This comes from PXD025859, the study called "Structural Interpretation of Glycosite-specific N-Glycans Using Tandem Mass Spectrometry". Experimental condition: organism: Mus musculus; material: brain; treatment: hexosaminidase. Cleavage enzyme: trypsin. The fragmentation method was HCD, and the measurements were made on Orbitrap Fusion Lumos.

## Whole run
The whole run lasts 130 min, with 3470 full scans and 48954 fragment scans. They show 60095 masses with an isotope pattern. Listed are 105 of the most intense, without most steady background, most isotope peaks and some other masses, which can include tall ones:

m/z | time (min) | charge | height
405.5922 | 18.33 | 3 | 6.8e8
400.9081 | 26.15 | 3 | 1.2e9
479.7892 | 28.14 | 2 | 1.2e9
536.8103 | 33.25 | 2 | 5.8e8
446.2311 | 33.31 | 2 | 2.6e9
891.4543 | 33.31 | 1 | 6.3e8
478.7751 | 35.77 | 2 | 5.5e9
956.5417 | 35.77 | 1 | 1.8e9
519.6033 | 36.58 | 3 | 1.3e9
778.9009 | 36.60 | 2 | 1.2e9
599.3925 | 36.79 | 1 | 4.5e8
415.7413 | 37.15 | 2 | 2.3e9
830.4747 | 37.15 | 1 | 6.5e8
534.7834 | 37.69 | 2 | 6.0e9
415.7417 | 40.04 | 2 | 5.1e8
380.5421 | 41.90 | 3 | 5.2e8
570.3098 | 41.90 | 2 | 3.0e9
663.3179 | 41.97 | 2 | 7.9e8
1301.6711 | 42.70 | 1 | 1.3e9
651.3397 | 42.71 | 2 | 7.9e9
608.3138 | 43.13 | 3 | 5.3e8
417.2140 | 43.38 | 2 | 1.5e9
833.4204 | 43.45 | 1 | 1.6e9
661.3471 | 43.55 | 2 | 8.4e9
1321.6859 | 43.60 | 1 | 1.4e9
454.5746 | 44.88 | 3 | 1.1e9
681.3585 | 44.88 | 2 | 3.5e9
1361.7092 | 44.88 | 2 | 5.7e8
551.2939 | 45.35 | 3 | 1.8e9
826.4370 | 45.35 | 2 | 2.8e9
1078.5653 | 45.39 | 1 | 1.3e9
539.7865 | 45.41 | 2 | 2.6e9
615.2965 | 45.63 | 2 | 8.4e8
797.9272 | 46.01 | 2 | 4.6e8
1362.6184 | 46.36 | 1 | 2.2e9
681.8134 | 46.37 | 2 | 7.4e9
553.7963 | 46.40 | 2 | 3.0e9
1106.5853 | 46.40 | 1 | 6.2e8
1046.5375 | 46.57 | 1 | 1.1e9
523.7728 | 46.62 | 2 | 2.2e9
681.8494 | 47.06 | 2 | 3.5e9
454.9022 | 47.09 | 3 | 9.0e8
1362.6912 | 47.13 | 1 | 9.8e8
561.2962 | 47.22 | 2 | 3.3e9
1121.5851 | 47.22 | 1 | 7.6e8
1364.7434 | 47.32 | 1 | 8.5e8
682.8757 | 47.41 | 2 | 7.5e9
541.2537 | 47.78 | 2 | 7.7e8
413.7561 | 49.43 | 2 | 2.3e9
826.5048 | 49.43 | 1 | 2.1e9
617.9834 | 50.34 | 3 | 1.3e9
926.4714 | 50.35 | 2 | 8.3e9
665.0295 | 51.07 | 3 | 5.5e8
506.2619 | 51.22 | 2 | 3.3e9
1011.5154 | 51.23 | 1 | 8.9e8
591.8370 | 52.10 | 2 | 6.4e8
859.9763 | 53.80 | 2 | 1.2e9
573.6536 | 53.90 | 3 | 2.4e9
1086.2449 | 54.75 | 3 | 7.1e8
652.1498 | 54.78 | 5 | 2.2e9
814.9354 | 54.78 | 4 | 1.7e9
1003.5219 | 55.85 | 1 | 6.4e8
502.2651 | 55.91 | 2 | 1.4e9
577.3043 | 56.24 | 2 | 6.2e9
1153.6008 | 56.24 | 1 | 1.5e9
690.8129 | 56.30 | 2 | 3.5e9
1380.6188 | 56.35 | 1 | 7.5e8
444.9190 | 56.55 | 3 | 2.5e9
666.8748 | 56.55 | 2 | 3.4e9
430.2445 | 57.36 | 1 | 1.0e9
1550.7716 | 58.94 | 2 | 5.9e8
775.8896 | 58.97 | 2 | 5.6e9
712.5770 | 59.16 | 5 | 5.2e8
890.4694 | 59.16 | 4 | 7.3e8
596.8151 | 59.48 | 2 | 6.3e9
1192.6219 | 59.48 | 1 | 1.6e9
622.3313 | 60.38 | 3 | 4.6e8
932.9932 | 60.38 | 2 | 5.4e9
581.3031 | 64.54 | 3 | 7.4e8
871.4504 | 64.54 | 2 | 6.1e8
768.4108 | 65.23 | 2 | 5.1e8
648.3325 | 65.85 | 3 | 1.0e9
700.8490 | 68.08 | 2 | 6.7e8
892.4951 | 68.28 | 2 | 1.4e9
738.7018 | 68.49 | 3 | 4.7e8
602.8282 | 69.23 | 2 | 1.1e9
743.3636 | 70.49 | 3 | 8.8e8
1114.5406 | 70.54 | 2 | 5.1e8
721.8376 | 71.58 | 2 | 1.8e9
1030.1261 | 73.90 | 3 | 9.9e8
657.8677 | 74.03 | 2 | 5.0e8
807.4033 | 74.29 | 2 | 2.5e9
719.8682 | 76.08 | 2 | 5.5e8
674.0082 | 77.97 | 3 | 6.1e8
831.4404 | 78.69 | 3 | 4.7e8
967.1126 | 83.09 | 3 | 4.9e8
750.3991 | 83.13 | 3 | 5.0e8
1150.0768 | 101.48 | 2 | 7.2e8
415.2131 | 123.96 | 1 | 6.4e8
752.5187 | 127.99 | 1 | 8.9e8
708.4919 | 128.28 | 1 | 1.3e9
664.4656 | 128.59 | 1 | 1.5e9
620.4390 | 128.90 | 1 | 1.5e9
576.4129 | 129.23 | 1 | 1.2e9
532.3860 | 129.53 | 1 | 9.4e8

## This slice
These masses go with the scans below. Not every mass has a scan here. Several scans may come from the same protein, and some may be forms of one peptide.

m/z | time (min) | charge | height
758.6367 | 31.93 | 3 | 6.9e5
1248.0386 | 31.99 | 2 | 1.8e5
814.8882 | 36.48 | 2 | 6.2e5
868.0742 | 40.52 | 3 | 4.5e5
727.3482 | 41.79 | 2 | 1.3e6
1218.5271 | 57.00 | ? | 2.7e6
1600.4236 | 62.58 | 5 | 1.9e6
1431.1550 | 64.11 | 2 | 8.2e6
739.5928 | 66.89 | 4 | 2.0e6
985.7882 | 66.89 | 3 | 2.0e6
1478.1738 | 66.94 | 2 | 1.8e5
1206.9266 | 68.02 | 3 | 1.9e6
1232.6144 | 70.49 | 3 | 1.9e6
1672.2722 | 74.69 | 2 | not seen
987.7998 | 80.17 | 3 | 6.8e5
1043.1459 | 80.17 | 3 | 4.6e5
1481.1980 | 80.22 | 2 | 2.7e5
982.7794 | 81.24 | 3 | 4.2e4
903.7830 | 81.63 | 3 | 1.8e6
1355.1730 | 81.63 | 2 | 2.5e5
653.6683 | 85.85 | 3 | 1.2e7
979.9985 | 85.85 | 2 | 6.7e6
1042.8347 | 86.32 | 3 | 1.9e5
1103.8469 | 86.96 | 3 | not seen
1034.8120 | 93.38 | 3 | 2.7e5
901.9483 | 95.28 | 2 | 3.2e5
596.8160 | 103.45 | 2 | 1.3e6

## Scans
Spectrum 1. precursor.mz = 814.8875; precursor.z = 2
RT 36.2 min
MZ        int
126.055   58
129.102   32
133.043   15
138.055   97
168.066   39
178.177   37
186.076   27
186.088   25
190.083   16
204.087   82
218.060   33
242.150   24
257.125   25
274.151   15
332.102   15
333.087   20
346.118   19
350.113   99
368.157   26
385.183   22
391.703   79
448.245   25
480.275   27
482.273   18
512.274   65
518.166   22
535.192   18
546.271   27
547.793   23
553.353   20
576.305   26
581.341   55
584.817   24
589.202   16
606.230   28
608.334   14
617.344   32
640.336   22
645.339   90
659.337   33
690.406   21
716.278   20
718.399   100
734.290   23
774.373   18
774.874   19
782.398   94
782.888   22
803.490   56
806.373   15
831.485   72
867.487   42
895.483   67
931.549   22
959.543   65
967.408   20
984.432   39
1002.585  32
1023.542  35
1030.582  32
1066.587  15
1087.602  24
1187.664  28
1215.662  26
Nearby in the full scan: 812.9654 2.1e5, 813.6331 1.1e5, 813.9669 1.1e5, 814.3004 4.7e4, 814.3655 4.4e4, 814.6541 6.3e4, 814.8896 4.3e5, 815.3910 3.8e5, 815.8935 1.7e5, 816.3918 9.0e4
Sequence: M(ox)REIVHIQAGQC(cam)GN
Posterior probability: 50%
Alternative assignments: M(ox)REIVHLQAGQC(cam)GN (prob. 50%)
I/L variants: identical fragment masses.
Fragment assignments, taking the likeliest candidate:
y2 190.083
y3 350.113
y5 535.192
y6 606.230
y7 734.290
y9 984.432
b4 546.271
b5 645.339
b6 782.398
b7 895.483
b7^2 448.245
b8 1023.542
b8^2 512.274
b9^2 547.793
b10^2 576.305
b11^2 640.336
y3-18 332.102
y3-17 333.087
y5-17 518.166
y6-17 589.202
y9-17 967.408
b4-64 482.273
b5-64 581.341
b6-64 718.399
b7-64 831.485
b8-64 959.543
b9-64 1030.582
b10-64 1087.602
b11-64 1215.662
a5 617.344
a7 867.487
p-64^2 782.888
p-17^2 806.373
QAG internal 257.125
GQC(cam) internal 346.118
QAGQ internal 385.183
C(cam) immonium 133.043

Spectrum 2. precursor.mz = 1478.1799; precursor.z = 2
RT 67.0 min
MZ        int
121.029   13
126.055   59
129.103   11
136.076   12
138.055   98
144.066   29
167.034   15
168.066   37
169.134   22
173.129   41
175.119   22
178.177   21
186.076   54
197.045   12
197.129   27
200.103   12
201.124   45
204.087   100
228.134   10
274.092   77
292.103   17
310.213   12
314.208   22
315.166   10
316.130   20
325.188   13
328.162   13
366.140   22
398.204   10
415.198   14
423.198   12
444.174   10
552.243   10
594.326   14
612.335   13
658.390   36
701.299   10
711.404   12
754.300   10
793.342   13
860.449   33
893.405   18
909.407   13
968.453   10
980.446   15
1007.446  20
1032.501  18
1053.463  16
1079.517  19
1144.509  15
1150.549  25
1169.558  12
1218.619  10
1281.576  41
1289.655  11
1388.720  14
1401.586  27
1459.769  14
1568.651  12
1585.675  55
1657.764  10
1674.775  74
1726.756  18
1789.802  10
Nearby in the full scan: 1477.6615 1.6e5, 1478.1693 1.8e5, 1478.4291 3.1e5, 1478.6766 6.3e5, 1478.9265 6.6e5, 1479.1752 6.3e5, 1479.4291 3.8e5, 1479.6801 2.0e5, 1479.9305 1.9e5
Sequence: WEVISDEHGIDPTGSYHGDSDLQLER
Posterior probability: 90%
Fragment assignments:
y1 175.119
y5 658.390
y7 860.449
y9 1032.501
y10 1169.558
y15 1674.775
y16 1789.802
b2 316.130
b3 415.198
b9 1053.463
b11 1281.576
HGID internal 423.198
Y immonium 136.076

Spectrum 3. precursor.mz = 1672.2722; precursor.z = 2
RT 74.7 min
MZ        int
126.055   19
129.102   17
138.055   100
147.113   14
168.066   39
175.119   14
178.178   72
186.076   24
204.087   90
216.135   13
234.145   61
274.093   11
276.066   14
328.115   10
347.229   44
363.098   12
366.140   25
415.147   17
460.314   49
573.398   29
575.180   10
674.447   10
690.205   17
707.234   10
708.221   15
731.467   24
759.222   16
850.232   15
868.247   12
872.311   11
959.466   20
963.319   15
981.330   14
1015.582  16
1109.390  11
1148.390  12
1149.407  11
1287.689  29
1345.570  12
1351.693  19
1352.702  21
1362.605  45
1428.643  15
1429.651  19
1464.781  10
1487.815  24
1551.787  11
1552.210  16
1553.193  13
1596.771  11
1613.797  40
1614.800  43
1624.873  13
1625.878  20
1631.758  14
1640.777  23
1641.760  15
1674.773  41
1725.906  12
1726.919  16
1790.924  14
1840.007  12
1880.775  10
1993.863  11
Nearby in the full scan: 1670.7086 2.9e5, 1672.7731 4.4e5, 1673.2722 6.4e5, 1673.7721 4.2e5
Sequence: ESESC(cam)DC(cam)LQGFQLTHSLGGGTGSGM(ox)GTLLISK
Posterior probability: 90%
Fragment assignments:
y1 147.113
y2 234.145
y3 347.229
y4 460.314
y5 573.398
y6 674.447
y7 731.467
y15 1351.693
y16 1464.781
b6 708.221
b7 868.247
b8 981.330
b9 1109.390
y1-18 129.102
y2-18 216.135
y11-64 1015.582
y15-64 1287.689
y17-64 1487.815
y18-64 1624.873
y19-64 1725.906
b3-18 328.115
b4-18 415.147
b5-18 575.180
b6-18 690.205
b7-18 850.232
b8-18 963.319
SC(cam)D internal 363.098
y15 13C 1352.702
y18-64 13C 1625.878
y19-64 13C 1726.919

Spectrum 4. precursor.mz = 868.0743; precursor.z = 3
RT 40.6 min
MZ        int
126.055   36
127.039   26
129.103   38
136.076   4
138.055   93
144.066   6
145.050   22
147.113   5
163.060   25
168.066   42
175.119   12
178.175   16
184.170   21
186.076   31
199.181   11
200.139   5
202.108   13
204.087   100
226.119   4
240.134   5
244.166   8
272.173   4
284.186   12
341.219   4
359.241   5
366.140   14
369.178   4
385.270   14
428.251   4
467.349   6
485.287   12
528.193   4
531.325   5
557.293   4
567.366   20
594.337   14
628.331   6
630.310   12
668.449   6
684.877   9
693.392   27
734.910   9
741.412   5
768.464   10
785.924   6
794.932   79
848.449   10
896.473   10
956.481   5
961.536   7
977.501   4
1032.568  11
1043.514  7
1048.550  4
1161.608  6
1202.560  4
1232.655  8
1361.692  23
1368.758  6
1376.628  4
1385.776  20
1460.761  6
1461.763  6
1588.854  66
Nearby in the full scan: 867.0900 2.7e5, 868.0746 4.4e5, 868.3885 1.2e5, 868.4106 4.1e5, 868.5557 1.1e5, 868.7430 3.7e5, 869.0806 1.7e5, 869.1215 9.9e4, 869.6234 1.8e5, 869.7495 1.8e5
Sequence: KVEAEALN(HexNAc2Hex5)ATAIR
Posterior probability: 90%
Fragment assignments:
y1 175.119
y3 359.241
y5 531.325
b4 428.251
b5 557.293
b6 628.331
b7 741.412
HexNAc fragment oxonium 138.055
HexNAc fragment oxonium 144.066
HexNAc-2H2O oxonium 168.066
HexNAc-H2O oxonium 186.076
HexNAc oxonium 204.087
HexHexNAc oxonium 366.140
Hex2HexNAc oxonium 528.193
Y0^2 693.392
Y1^2 794.932
Y2^2 896.473
Y3^2 977.501
Y0 1385.776
Y1 1588.854

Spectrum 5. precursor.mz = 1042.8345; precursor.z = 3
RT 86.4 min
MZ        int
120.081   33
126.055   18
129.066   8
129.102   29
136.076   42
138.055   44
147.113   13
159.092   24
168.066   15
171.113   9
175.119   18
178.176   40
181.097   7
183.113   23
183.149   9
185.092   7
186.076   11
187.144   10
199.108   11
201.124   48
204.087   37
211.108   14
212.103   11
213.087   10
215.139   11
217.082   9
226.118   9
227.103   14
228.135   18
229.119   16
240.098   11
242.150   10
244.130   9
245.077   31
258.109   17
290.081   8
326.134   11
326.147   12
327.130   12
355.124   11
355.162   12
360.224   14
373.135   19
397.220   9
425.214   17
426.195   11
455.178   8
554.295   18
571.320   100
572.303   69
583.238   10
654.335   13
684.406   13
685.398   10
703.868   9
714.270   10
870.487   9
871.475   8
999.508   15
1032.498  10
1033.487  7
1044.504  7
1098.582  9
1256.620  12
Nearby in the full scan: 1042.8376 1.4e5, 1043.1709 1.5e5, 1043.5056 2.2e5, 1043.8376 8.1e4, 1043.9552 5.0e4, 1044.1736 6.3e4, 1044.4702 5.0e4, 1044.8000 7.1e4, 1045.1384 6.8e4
Sequence: EVDEQMLN(deam)VQNKNSSYFVEWIPNNVK as its M+1 isotope
Posterior probability: 15%
Alternative assignments: EVDEQMLN(deam)VQNKN(deam)SSYFVEWIPNNVK (prob. 15%); EVDEQMLNVQN(deam)KN(deam)SSYFVEWIPNNVK (prob. 15%); EVDEQMLN(deam)VQN(deam)KNSSYFVEWIPNNVK (prob. 15%)
Fragment assignments, taking the likeliest candidate:
y1 147.113
y3 360.224
y5 571.320
y6 684.406
y7 870.487
b2 229.119
y1-18 129.102
y5-17 554.295
b2-18 211.108
b3-18 326.134
b4-18 455.178
b5-18 583.238
a2 201.124
PNN internal 326.147
DEQ-18 internal 355.124
DEQ internal 373.135
PNNV internal 425.214
F immonium 120.081
Y immonium 136.076
W immonium 159.092

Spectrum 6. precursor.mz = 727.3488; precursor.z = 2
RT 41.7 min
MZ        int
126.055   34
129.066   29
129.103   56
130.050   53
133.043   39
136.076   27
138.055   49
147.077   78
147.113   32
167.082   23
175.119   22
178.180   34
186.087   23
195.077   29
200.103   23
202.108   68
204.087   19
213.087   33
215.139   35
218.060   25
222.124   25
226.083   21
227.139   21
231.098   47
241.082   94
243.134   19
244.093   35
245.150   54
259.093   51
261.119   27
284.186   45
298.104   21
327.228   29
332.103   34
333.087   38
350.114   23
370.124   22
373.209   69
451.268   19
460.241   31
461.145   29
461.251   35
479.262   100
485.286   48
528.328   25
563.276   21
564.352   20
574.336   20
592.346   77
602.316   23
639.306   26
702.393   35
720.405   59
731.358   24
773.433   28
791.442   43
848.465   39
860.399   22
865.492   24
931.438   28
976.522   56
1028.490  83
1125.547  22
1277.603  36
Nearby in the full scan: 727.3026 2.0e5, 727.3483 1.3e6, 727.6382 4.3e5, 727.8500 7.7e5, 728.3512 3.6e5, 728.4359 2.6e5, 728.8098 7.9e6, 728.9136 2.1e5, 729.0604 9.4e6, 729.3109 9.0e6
Sequence: EIVHIQAGQC(cam)GNQ
Posterior probability: 50%
Alternative assignments: EIVHLQAGQC(cam)GNQ (prob. 50%)
I/L variants: identical fragment masses.
Fragment assignments, taking the likeliest candidate:
y1 147.077
y2 261.119
b2 243.134
b4 479.262
b5 592.346
b6 720.405
b7 791.442
b8 848.465
b9 976.522
y1-18 129.066
y1-17 130.050
y2-17 244.093
y4-17 461.145
b4-18 461.251
b5-18 574.336
b6-18 702.393
b7-18 773.433
a2 215.139
a4 451.268
a5 564.352
C(cam)GN internal 332.103
C(cam) immonium 133.043

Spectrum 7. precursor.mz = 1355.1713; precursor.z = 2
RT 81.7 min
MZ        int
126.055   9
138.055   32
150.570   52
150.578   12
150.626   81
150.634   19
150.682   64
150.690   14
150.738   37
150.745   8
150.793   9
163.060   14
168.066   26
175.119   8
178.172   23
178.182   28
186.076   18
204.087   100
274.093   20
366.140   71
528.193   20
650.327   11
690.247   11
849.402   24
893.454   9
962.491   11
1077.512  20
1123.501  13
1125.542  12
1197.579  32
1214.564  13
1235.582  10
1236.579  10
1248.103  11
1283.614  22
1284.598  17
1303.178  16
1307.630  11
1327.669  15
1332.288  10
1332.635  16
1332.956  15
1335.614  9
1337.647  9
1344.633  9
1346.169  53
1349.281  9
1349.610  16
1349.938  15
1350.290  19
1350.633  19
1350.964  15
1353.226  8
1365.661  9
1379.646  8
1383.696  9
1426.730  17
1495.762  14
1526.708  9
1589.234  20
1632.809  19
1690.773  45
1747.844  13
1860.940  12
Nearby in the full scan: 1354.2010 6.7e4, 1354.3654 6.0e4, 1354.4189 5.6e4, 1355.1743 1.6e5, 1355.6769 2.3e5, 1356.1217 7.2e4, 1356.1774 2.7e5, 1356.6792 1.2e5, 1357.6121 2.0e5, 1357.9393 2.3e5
Sequence: LTTPTYGDLN(deam)HLVSATMSGVTTC(cam)LR
Posterior probability: 99%
Fragment assignments:
y1 175.119
y5 650.327
y8 893.454
y10 1125.542
y12 1283.614
y14 1495.762
y15 1632.809
y16 1747.844
y17 1860.940
y22^2 1197.579
y23^2 1248.103
b8 849.402
b9 962.491
b10 1077.512
b11 1214.564
b12 1327.669
b13 1426.730
y13-17 1365.661
p-18^2 1346.169

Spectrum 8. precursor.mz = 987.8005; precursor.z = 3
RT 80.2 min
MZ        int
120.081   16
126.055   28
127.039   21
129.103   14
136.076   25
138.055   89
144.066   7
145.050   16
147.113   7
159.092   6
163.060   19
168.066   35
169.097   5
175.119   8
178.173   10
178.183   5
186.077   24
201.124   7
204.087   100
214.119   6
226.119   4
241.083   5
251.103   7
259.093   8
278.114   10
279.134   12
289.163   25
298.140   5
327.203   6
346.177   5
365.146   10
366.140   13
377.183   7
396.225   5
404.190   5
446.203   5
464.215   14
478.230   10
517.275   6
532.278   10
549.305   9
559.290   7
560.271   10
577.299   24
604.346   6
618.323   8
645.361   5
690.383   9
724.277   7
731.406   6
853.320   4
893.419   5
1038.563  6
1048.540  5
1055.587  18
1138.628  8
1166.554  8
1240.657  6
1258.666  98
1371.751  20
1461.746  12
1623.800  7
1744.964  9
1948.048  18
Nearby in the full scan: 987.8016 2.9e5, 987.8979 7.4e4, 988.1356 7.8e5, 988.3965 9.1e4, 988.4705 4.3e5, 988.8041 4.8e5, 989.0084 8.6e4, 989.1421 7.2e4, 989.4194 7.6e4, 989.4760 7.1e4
Sequence: LSYNVIPLNLTLDNR, glycosylated (about 1216 Da of glycan, composition uncertain)
Posterior probability: 90%
Fragment assignments:
y1 175.119
y2 289.163
y3 404.190
y4 517.275
y5 618.323
y6 731.406
y9 1055.587
b2 201.124
b4 478.230
b5 577.299
b6 690.383
y9-17 1038.563
b3-18 346.177
b5-18 559.290
b5-17 560.271
a5 549.305
HexNAc fragment oxonium 138.055
HexNAc fragment oxonium 144.066
HexNAc-2H2O oxonium 168.066
HexNAc-H2O oxonium 186.077
HexNAc oxonium 204.087
HexHexNAc oxonium 366.140
Y0 1744.964
Y1 1948.048
NV internal 214.119
SY internal 251.103
YN internal 278.114
NVI internal 327.203
SYN internal 365.146
YNV internal 377.183
SYNV internal 464.215
Y immonium 136.076

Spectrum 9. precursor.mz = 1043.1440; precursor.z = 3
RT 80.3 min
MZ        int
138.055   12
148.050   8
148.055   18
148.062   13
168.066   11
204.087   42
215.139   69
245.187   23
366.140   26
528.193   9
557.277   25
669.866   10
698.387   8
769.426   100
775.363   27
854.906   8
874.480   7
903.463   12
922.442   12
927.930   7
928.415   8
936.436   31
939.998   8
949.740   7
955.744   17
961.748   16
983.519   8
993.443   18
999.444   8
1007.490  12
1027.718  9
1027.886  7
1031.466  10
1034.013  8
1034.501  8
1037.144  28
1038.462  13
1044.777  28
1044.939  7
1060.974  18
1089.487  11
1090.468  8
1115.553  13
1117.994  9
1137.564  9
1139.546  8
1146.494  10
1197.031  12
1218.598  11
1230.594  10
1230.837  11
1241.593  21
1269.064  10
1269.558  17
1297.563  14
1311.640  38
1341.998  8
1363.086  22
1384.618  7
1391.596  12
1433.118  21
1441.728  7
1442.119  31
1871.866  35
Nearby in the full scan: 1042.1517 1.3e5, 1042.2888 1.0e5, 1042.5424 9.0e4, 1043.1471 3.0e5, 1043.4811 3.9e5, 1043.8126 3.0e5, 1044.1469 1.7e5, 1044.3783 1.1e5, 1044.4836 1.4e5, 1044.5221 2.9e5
Sequence: KESESC(cam)DC(cam)LQGFQLTHSLGGGTGSGMGTLL
Posterior probability: 90%
Fragment assignments:
y2 245.187
y12 1007.490
y27^3 928.415
b18^2 1060.974
b19^2 1089.487
b20^2 1117.994
b21^2 1146.494
b22^2 1197.031
b24^2 1269.064
b25^2 1297.563
b26^2 1363.086
b27^2 1391.596
b28^2 1442.119
y23-18^2 1137.564
b28-18^2 1433.118
p-18^3 1037.144
b24^2 13C 1269.558

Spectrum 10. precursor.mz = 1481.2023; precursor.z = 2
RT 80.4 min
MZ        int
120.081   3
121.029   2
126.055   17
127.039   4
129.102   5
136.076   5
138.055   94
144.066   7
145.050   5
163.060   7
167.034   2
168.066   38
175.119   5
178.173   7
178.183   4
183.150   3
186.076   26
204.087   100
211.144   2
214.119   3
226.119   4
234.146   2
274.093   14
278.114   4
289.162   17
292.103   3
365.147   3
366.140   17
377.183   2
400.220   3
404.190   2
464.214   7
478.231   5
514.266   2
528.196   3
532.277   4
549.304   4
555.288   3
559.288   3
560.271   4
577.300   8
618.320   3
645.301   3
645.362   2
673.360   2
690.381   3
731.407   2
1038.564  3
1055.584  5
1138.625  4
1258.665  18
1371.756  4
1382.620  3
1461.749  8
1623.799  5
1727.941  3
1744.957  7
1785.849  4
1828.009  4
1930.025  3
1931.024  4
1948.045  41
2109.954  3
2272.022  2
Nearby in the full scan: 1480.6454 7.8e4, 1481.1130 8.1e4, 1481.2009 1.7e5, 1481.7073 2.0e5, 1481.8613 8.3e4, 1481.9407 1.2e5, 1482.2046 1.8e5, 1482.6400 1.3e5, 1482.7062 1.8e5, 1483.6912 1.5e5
Sequence: LSYNVIPLNLTLDNR carrying about 1216 Da of N-glycan of unsettled composition
Posterior probability: 90%
Fragment assignments:
y1 175.119
y2 289.162
y3 404.190
y5 618.320
y6 731.407
y9 1055.584
b4 478.231
b5 577.300
b6 690.381
y9-17 1038.564
b5-18 559.288
b5-17 560.271
b6-17 673.360
a5 549.304
HexNAc fragment oxonium 138.055
HexNAc fragment oxonium 144.066
HexNAc-2H2O oxonium 168.066
HexNAc-H2O oxonium 186.076
HexNAc oxonium 204.087
HexHexNAc oxonium 366.140
Hex2HexNAc oxonium 528.196
Y0 1744.957
Y1 1948.045
IP-28 internal 183.150
IP internal 211.144
NV internal 214.119
YN internal 278.114
SYN internal 365.147
YNV internal 377.183
SYNV internal 464.214
Y immonium 136.076

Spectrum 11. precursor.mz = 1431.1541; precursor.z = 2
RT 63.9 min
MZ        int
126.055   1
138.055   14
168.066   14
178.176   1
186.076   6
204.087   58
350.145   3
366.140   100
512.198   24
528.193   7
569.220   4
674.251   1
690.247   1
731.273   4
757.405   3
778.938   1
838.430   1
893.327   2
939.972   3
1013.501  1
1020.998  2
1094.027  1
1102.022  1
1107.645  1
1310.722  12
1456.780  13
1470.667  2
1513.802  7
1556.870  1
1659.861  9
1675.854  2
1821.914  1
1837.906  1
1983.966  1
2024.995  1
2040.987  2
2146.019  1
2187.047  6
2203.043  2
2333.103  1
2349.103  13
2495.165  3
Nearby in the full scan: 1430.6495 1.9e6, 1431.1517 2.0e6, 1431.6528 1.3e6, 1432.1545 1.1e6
Sequence: no confident match

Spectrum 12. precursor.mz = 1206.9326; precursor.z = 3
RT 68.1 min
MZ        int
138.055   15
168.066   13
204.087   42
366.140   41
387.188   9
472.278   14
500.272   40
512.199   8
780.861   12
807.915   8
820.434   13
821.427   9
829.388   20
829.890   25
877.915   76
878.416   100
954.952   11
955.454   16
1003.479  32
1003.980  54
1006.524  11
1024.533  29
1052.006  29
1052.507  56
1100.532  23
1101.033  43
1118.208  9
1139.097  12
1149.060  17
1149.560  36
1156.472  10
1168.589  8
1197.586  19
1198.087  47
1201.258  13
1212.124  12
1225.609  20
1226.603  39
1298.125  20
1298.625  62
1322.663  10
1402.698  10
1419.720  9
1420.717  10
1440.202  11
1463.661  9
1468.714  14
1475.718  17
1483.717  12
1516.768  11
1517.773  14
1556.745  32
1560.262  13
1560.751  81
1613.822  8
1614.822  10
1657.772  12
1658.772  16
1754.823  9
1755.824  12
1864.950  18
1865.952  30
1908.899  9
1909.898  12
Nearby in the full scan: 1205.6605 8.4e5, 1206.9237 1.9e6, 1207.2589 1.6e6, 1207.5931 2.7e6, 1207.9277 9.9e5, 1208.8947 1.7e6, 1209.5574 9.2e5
Sequence: ELSGLPSGPSVGSGPPPPPPGPPPPPISTSSGSDDSASR
Posterior probability: 90%
Fragment assignments:
y12 1156.472
y15 1463.661
y16^2 780.861
y17 1657.772
y17^2 829.388
y18 1754.823
y18^2 877.915
y20 1908.899
y20^2 954.952
y21^2 1003.479
y22^2 1052.006
y23^2 1100.532
y24^2 1149.060
y25^2 1197.586
y28^2 1298.125
y34^2 1560.262
b4 387.188
b5 500.272
b11 1024.533
b13 1168.589
b14 1225.609
b15 1322.663
b16 1419.720
b17 1516.768
b18 1613.822
b21 1864.950
b11-18 1006.524
a5 472.278
p-17^3 1201.258
y17^2 13C 829.890
y18^2 13C 878.416
y20^2 13C 955.454
y21^2 13C 1003.980
y22^2 13C 1052.507
y23^2 13C 1101.033
y24^2 13C 1149.560
y25^2 13C 1198.087
y28^2 13C 1298.625
b16 13C 1420.717
b17 13C 1517.773
b18 13C 1614.822
y17 13C 1658.772
y18 13C 1755.824
b21 13C 1865.952
y20 13C 1909.898

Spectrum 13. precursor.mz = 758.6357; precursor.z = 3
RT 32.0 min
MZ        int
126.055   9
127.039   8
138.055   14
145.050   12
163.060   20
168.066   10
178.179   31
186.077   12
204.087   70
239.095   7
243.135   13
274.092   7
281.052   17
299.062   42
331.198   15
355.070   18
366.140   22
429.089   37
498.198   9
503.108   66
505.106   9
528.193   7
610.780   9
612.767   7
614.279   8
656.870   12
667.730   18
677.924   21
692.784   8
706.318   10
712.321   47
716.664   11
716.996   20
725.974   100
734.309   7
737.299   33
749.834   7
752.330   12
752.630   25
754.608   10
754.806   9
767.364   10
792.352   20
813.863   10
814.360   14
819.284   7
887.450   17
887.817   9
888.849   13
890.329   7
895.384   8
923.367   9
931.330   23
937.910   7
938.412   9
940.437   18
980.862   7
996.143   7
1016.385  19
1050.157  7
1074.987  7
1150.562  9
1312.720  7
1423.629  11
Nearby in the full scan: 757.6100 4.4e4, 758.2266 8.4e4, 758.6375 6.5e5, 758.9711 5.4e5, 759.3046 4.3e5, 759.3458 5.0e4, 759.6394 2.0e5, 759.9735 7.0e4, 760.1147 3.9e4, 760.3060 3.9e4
Sequence: LEAVSHTSDM(ox)HC(cam)GYGDS(ph)PSK
Posterior probability: 95%
Fragment assignments:
y3 331.198
y4 498.198
y8 890.329
y11^2 667.730
y14^2 819.284
y15^2 887.817
y16^2 931.330
y17^2 980.862
y18^2 1016.385
y18^3 677.924
b2 243.135
b9 940.437
b11^2 612.767
b12^2 692.784
b16^2 888.849
y8-98 792.352
b17-98^2 923.367
p-98^3 725.974
p-64^3 737.299
p-18^3 752.630

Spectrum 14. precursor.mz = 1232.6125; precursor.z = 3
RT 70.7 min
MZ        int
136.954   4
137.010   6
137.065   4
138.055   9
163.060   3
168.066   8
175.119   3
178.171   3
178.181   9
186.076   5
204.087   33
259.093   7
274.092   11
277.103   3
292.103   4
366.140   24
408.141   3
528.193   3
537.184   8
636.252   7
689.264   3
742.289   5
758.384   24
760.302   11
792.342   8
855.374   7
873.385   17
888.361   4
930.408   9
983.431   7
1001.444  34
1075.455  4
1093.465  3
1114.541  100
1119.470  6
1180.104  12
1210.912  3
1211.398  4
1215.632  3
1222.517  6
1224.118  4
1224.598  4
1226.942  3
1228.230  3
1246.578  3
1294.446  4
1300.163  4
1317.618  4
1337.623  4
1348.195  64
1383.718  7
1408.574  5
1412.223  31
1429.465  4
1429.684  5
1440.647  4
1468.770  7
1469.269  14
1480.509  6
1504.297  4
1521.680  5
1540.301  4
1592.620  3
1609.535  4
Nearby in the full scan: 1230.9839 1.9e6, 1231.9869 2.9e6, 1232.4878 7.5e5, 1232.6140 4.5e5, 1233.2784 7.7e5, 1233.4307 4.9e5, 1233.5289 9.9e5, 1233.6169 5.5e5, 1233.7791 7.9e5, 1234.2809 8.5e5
Sequence: EEETEAAIGAPPAAPEGPETKPVLMPLTEGPGAEGPR
Posterior probability: 90%
Fragment assignments:
y1 175.119
y23^2 1180.104
y24^2 1215.632
y27^2 1348.195
y28^2 1383.718
y29^2 1412.223
y30^2 1468.770
y31^2 1504.297
b2 259.093
b6 689.264
b7 760.302
b8 873.385
b9 930.408
b10 1001.444
b14 1337.623
b7-18 742.289
b8-18 855.374
b10-18 983.431
p-17^3 1226.942
y30^2 13C 1469.269

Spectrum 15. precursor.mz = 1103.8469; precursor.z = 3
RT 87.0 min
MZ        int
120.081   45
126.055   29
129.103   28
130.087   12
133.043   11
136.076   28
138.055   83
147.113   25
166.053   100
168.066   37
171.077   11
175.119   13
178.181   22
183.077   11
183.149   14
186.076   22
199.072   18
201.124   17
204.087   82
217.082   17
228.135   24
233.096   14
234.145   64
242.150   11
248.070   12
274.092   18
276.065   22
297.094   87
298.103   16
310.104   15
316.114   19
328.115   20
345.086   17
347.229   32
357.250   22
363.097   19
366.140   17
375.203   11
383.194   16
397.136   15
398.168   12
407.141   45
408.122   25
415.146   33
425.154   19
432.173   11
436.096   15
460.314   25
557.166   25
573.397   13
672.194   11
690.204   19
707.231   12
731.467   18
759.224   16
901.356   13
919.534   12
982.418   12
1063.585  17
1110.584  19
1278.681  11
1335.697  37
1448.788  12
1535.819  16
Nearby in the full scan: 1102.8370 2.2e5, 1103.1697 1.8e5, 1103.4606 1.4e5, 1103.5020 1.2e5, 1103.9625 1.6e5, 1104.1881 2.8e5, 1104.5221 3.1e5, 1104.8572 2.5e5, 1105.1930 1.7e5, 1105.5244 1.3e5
Relative to scan 3, the neutral mass is about 34.01 Da lighter. The peaks in common include that scan's y1, y2, y3, y4, y5 and y7.
Sequence: ESE(-h2o)SC(cam)DC(cam)LQGFQLTHSLGGGTGSGMGTLLISK
Posterior probability: 65%
Alternative assignments: ES(-h2o)ESC(cam)DC(cam)LQGFQLTHSLGGGTGSGMGTLLISK (prob. 10%); E(-h2o)SESC(cam)DC(cam)LQGFQLTHSLGGGTGSGMGTLLISK (prob. 10%); ESES(-h2o)C(cam)DC(cam)LQGFQLTHSLGGGTGSGMGTLLISK (prob. 5%)
The doubt is over which residue is modified.
Fragment assignments, taking the likeliest candidate:
y1 147.113
y2 234.145
y3 347.229
y4 460.314
y5 573.397
y7 731.467
y9 919.534
y11 1063.585
y14 1278.681
y15 1335.697
y16 1448.788
y17 1535.819
b2 217.082
b3 328.115
b4 415.146
b6 690.204
y1-18 129.103
y1-17 130.087
b2-18 199.072
b3-18 310.104
b4-18 397.136
b5-18 557.166
b6-18 672.194
LGG internal 228.135
SC(cam)D-18 internal 345.086
SC(cam)D internal 363.097
C(cam)DC(cam) internal 436.096
F immonium 120.081
C(cam) immonium 133.043

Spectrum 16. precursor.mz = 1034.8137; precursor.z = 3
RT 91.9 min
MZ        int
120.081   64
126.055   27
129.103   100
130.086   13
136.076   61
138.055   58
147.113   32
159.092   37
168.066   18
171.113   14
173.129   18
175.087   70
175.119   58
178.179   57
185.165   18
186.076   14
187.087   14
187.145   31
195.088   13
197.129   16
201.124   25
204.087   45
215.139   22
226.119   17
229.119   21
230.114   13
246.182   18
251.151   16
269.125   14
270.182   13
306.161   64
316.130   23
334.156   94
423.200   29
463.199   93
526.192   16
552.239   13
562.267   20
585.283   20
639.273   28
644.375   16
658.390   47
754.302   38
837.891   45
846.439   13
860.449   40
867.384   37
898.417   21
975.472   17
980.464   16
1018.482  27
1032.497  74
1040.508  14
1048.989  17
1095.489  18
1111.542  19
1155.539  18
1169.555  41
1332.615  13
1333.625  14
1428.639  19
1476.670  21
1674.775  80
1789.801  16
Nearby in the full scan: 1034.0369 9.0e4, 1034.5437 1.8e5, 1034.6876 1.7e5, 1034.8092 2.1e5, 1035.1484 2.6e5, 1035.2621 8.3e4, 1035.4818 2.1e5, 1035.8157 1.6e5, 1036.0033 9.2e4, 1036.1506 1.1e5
Relative to scan 2, this peptide measures about 147.07 Da heavier. Shared peaks include scan 2's y1, y5, y7, y9, y10, y15 and y16. Moved by the same mass: scan 2's b2 to 463.199 (b3 here), b3 to 562.267 (b4 here), b11 to 1428.639 (b12 here).
Sequence: FWEVISDEHGIDPTGSYHGDSDLQLER
Posterior probability: 99%
Fragment assignments:
y1 175.119
y5 658.390
y7 860.449
y8 975.472
y9 1032.497
y10 1169.555
y10^2 585.283
y11 1332.615
y13 1476.670
y15 1674.775
y15^2 837.891
y16 1789.801
y18^2 980.464
y19^2 1048.989
b2 334.156
b3 463.199
b4 562.267
b12 1428.639
a2 306.161
GI internal 171.113
IS-28 internal 173.129
HG internal 195.088
IS internal 201.124
EV internal 229.119
WE internal 316.130
HGID internal 423.200
F immonium 120.081
Y immonium 136.076
W immonium 159.092
y11 13C 1333.625

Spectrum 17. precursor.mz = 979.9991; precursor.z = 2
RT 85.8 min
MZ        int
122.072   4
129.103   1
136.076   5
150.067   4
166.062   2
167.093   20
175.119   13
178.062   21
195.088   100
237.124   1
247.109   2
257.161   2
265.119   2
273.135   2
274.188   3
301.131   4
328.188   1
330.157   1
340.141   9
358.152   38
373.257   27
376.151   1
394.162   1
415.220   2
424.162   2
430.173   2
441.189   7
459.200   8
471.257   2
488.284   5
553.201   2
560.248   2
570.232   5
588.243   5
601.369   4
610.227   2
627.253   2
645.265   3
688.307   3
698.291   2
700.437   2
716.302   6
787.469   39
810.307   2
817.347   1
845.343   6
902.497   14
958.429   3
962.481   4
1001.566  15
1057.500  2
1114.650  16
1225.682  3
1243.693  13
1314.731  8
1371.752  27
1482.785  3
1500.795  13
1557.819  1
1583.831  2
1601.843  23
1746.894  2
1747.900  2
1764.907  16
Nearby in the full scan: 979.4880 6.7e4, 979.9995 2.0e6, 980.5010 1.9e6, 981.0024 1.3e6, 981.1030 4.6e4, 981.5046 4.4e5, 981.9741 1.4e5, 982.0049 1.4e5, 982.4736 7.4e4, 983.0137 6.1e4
Sequence: GHYTEGAELVDSVLDVVR
Posterior probability: 99%
Fragment assignments:
y1 175.119
y2 274.188
y3 373.257
y4 488.284
y5 601.369
y6 700.437
y7 787.469
y8 902.497
y9 1001.566
y10 1114.650
y11 1243.693
y12 1314.731
y13 1371.752
y14 1500.795
y15 1601.843
y16 1764.907
b2 195.088
b3 358.152
b4 459.200
b5 588.243
b6 645.265
b7 716.302
b8 845.343
b9 958.429
b10 1057.500
y2-17 257.161
y4-17 471.257
y11-18 1225.682
y14-18 1482.785
y15-18 1583.831
y16-18 1746.894
b3-18 340.141
b4-18 441.189
b5-18 570.232
b6-18 627.253
b7-18 698.291
a2 167.093
a3 330.157
a5 560.248
a7 688.307
a8 817.347
YT-28 internal 237.124
YT-18 internal 247.109
YT internal 265.119
HY-28 internal 273.135
HY internal 301.131
LVD internal 328.188
YTE-18 internal 376.151
YTE internal 394.162
LVDS internal 415.220
Y immonium 136.076
y16-18 13C 1747.900

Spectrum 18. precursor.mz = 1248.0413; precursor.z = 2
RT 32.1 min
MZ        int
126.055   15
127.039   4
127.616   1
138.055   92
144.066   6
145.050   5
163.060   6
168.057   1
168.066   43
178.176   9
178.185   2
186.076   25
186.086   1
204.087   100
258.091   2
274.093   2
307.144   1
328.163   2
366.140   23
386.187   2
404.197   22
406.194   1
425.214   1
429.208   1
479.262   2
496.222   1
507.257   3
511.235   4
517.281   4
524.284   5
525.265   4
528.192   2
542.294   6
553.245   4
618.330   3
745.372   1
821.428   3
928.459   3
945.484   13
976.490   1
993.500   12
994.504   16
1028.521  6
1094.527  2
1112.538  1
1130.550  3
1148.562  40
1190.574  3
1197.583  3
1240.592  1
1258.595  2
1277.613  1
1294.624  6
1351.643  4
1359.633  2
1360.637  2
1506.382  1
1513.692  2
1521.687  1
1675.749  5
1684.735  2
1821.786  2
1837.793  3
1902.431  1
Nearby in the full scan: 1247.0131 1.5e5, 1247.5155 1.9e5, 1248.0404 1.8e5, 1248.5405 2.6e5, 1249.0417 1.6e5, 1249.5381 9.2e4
Sequence: no confident match

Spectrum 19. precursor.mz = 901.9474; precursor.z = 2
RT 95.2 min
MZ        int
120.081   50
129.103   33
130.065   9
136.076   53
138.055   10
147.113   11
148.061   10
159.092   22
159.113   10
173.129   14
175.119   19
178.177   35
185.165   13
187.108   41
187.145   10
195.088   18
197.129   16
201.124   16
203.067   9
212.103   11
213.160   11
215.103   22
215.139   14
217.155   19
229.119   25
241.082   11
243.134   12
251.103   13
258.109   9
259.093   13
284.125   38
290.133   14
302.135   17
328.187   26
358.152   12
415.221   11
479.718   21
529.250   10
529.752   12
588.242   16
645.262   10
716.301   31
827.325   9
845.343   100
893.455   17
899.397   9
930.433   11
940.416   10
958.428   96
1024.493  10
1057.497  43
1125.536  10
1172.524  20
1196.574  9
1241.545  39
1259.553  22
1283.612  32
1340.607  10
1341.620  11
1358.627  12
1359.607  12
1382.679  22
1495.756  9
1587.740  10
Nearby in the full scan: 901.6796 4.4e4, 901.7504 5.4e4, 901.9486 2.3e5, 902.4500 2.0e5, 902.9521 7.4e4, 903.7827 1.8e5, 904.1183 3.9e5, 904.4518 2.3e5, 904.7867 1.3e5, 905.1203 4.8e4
Against scan 17, this peptide measures about 156.10 Da lighter. The peaks in common include that scan's b2, b3, b5, b6, b7, b8, b9 and b10. Shifted by that mass: scan 17's y3 to 217.155 (y2 here).
Sequence: GHYTEGAELVDSVLDVV
Posterior probability: 99%
Fragment assignments:
y2 217.155
b2 195.088
b3 358.152
b5 588.242
b6 645.262
b7 716.301
b8 845.343
b9 958.428
b9^2 479.718
b10 1057.497
b10^2 529.250
b11 1172.524
b12 1259.553
b13 1358.627
b9-18 940.416
b12-18 1241.545
b13-18 1340.607
a9 930.433
SV-28 internal 159.113
LV-28 internal 185.165
SV internal 187.108
LD-28 internal 201.124
DS internal 203.067
LV internal 213.160
VD internal 215.103
EL-28 internal 215.139
LD internal 229.119
EL internal 243.134
EGA internal 258.109
VDS-18 internal 284.125
VDS internal 302.135
LVD internal 328.187
LVDS internal 415.221
Y immonium 136.076
b10^2 13C 529.752
b13-18 13C 1341.620

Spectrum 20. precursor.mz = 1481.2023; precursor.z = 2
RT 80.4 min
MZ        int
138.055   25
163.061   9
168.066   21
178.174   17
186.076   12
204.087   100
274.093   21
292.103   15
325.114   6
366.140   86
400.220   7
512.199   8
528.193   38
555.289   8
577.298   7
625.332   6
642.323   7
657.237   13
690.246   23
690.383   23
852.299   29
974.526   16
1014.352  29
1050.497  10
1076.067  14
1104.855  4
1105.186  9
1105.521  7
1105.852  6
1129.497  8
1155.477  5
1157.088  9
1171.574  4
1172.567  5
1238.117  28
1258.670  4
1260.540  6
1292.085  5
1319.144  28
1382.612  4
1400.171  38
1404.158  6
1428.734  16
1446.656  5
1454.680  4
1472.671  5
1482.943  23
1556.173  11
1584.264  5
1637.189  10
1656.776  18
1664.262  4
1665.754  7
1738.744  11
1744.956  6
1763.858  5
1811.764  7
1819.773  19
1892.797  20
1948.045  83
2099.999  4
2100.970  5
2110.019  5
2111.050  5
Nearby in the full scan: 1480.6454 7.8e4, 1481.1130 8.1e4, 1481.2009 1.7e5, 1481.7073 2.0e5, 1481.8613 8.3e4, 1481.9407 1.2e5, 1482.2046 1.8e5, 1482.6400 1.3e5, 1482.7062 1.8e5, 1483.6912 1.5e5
Sequence: unknown

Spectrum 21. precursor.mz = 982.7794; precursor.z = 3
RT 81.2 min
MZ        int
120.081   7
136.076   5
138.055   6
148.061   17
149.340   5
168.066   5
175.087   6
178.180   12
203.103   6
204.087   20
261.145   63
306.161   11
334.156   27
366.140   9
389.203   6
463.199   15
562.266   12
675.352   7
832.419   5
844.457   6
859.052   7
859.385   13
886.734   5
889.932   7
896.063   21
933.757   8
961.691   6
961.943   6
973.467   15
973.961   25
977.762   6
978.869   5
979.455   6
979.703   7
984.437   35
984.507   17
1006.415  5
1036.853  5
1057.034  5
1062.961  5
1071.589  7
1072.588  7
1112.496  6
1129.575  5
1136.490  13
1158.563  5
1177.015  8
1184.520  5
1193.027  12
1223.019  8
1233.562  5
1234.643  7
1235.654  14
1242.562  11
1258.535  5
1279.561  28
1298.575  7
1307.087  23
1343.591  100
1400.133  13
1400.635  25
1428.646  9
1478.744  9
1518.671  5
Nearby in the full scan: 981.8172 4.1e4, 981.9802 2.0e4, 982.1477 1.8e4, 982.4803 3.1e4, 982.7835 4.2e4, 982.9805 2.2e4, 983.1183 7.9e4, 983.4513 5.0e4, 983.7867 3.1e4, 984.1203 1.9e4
Compared with scan 16, the neutral mass is about 156.10 Da lighter. The peaks in common include scan 16's b2, b3, b4 and b12. Moved by the same mass: scan 16's y15 to 1518.671 (y14 here).
Sequence: FWEVISDEHGIDPTGSYHGDSDLQLE
Posterior probability: 90%
Fragment assignments:
y1 148.061
y2 261.145
y3 389.203
y14 1518.671
y21^2 1136.490
y22^2 1193.027
y23^2 1242.562
y24^2 1307.087
y25^3 933.757
b2 334.156
b3 463.199
b4 562.266
b5 675.352
b12 1428.646
b22^2 1223.019
b23^2 1279.561
b24^2 1343.591
b25^2 1400.133
y22-17^2 1184.520
y23-18^2 1233.562
y24-17^2 1298.575
a2 306.161
F immonium 120.081
Y immonium 136.076
b25^2 13C 1400.635

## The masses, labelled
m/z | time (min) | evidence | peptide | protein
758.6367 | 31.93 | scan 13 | LEAVSHTSDM(ox)HC(cam)GYGDS(ph)PSK | Cap1
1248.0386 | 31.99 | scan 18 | unlabelled | -
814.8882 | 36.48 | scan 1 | M(ox)REIVHIQAGQC(cam)GN (I or L uncertain) | Tubb2b (or a close relative)
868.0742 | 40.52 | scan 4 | KVEAEALN(HexNAc2Hex5)ATAIR | Ptprs
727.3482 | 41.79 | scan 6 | EIVHIQAGQC(cam)GNQ (I or L uncertain) | Tubb2b (or a close relative)
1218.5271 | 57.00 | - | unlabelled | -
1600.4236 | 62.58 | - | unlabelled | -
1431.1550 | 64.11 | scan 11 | unlabelled | -
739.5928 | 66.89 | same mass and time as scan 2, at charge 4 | WEVISDEHGIDPTGSYHGDSDLQLER | Tubb2b (or a close relative)
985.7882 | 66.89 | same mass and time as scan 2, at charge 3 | WEVISDEHGIDPTGSYHGDSDLQLER | Tubb2b (or a close relative)
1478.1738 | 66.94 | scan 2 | WEVISDEHGIDPTGSYHGDSDLQLER | Tubb2b (or a close relative)
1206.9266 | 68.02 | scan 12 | ELSGLPSGPSVGSGPPPPPPGPPPPPISTSSGSDDSASR | Cap1
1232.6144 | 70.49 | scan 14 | EEETEAAIGAPPAAPEGPETKPVLMPLTEGPGAEGPR | Trim28
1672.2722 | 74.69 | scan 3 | ESESC(cam)DC(cam)LQGFQLTHSLGGGTGSGM(ox)GTLLISK | Tubb2b (or a close relative)
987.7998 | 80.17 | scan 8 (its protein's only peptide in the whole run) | LSYNVIPLNLTLDNR plus an N-glycan near 1216 Da; its composition is open | Gabrb2 (rests on one peptide)
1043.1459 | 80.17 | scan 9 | KESESC(cam)DC(cam)LQGFQLTHSLGGGTGSGMGTLL | Tubb2b (or a close relative)
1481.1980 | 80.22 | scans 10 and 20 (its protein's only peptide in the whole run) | LSYNVIPLNLTLDNR plus an N-glycan near 1216 Da; its composition is open | Gabrb2 (rests on one peptide)
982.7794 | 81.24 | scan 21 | FWEVISDEHGIDPTGSYHGDSDLQLE | Tubb2b (or a close relative)
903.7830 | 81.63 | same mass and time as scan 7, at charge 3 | LTTPTYGDLN(deam)HLVSATMSGVTTC(cam)LR | Tubb2b (or a close relative)
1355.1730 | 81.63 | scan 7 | LTTPTYGDLN(deam)HLVSATMSGVTTC(cam)LR | Tubb2b (or a close relative)
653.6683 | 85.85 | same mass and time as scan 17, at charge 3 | GHYTEGAELVDSVLDVVR | Tubb2b (or a close relative)
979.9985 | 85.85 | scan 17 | GHYTEGAELVDSVLDVVR | Tubb2b (or a close relative)
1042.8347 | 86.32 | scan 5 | EVDEQMLN(deam)VQNKNSSYFVEWIPNNVK as its M+1 isotope (only a guess) | Tubb2b (or a close relative), if the peptide is right
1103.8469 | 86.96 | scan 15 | ESE(-h2o)SC(cam)DC(cam)LQGFQLTHSLGGGTGSGMGTLLISK (site uncertain) | Tubb2b (or a close relative)
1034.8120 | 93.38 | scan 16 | FWEVISDEHGIDPTGSYHGDSDLQLER | Tubb2b (or a close relative)
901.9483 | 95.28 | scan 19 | GHYTEGAELVDSVLDVV | Tubb2b (or a close relative)
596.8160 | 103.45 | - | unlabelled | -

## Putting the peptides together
- Scans 1, 2, 3, 6, 7, 9, 15, 16, 17, 19 and 21: 10 peptides of Tubulin beta-2B chain (Tubb2b, Q9CWF2). These scans cover residues 1-15, 20-46, 104-154 and 217-241 of its 445 residues. Each could also come from a close relative. Scan 5 may belong here too.
- Scans 12 and 13: 2 peptides of Adenylyl cyclase-associated protein 1 (Cap1, P40124). These scans cover residues 18-37 and 215-253 of its 474 residues.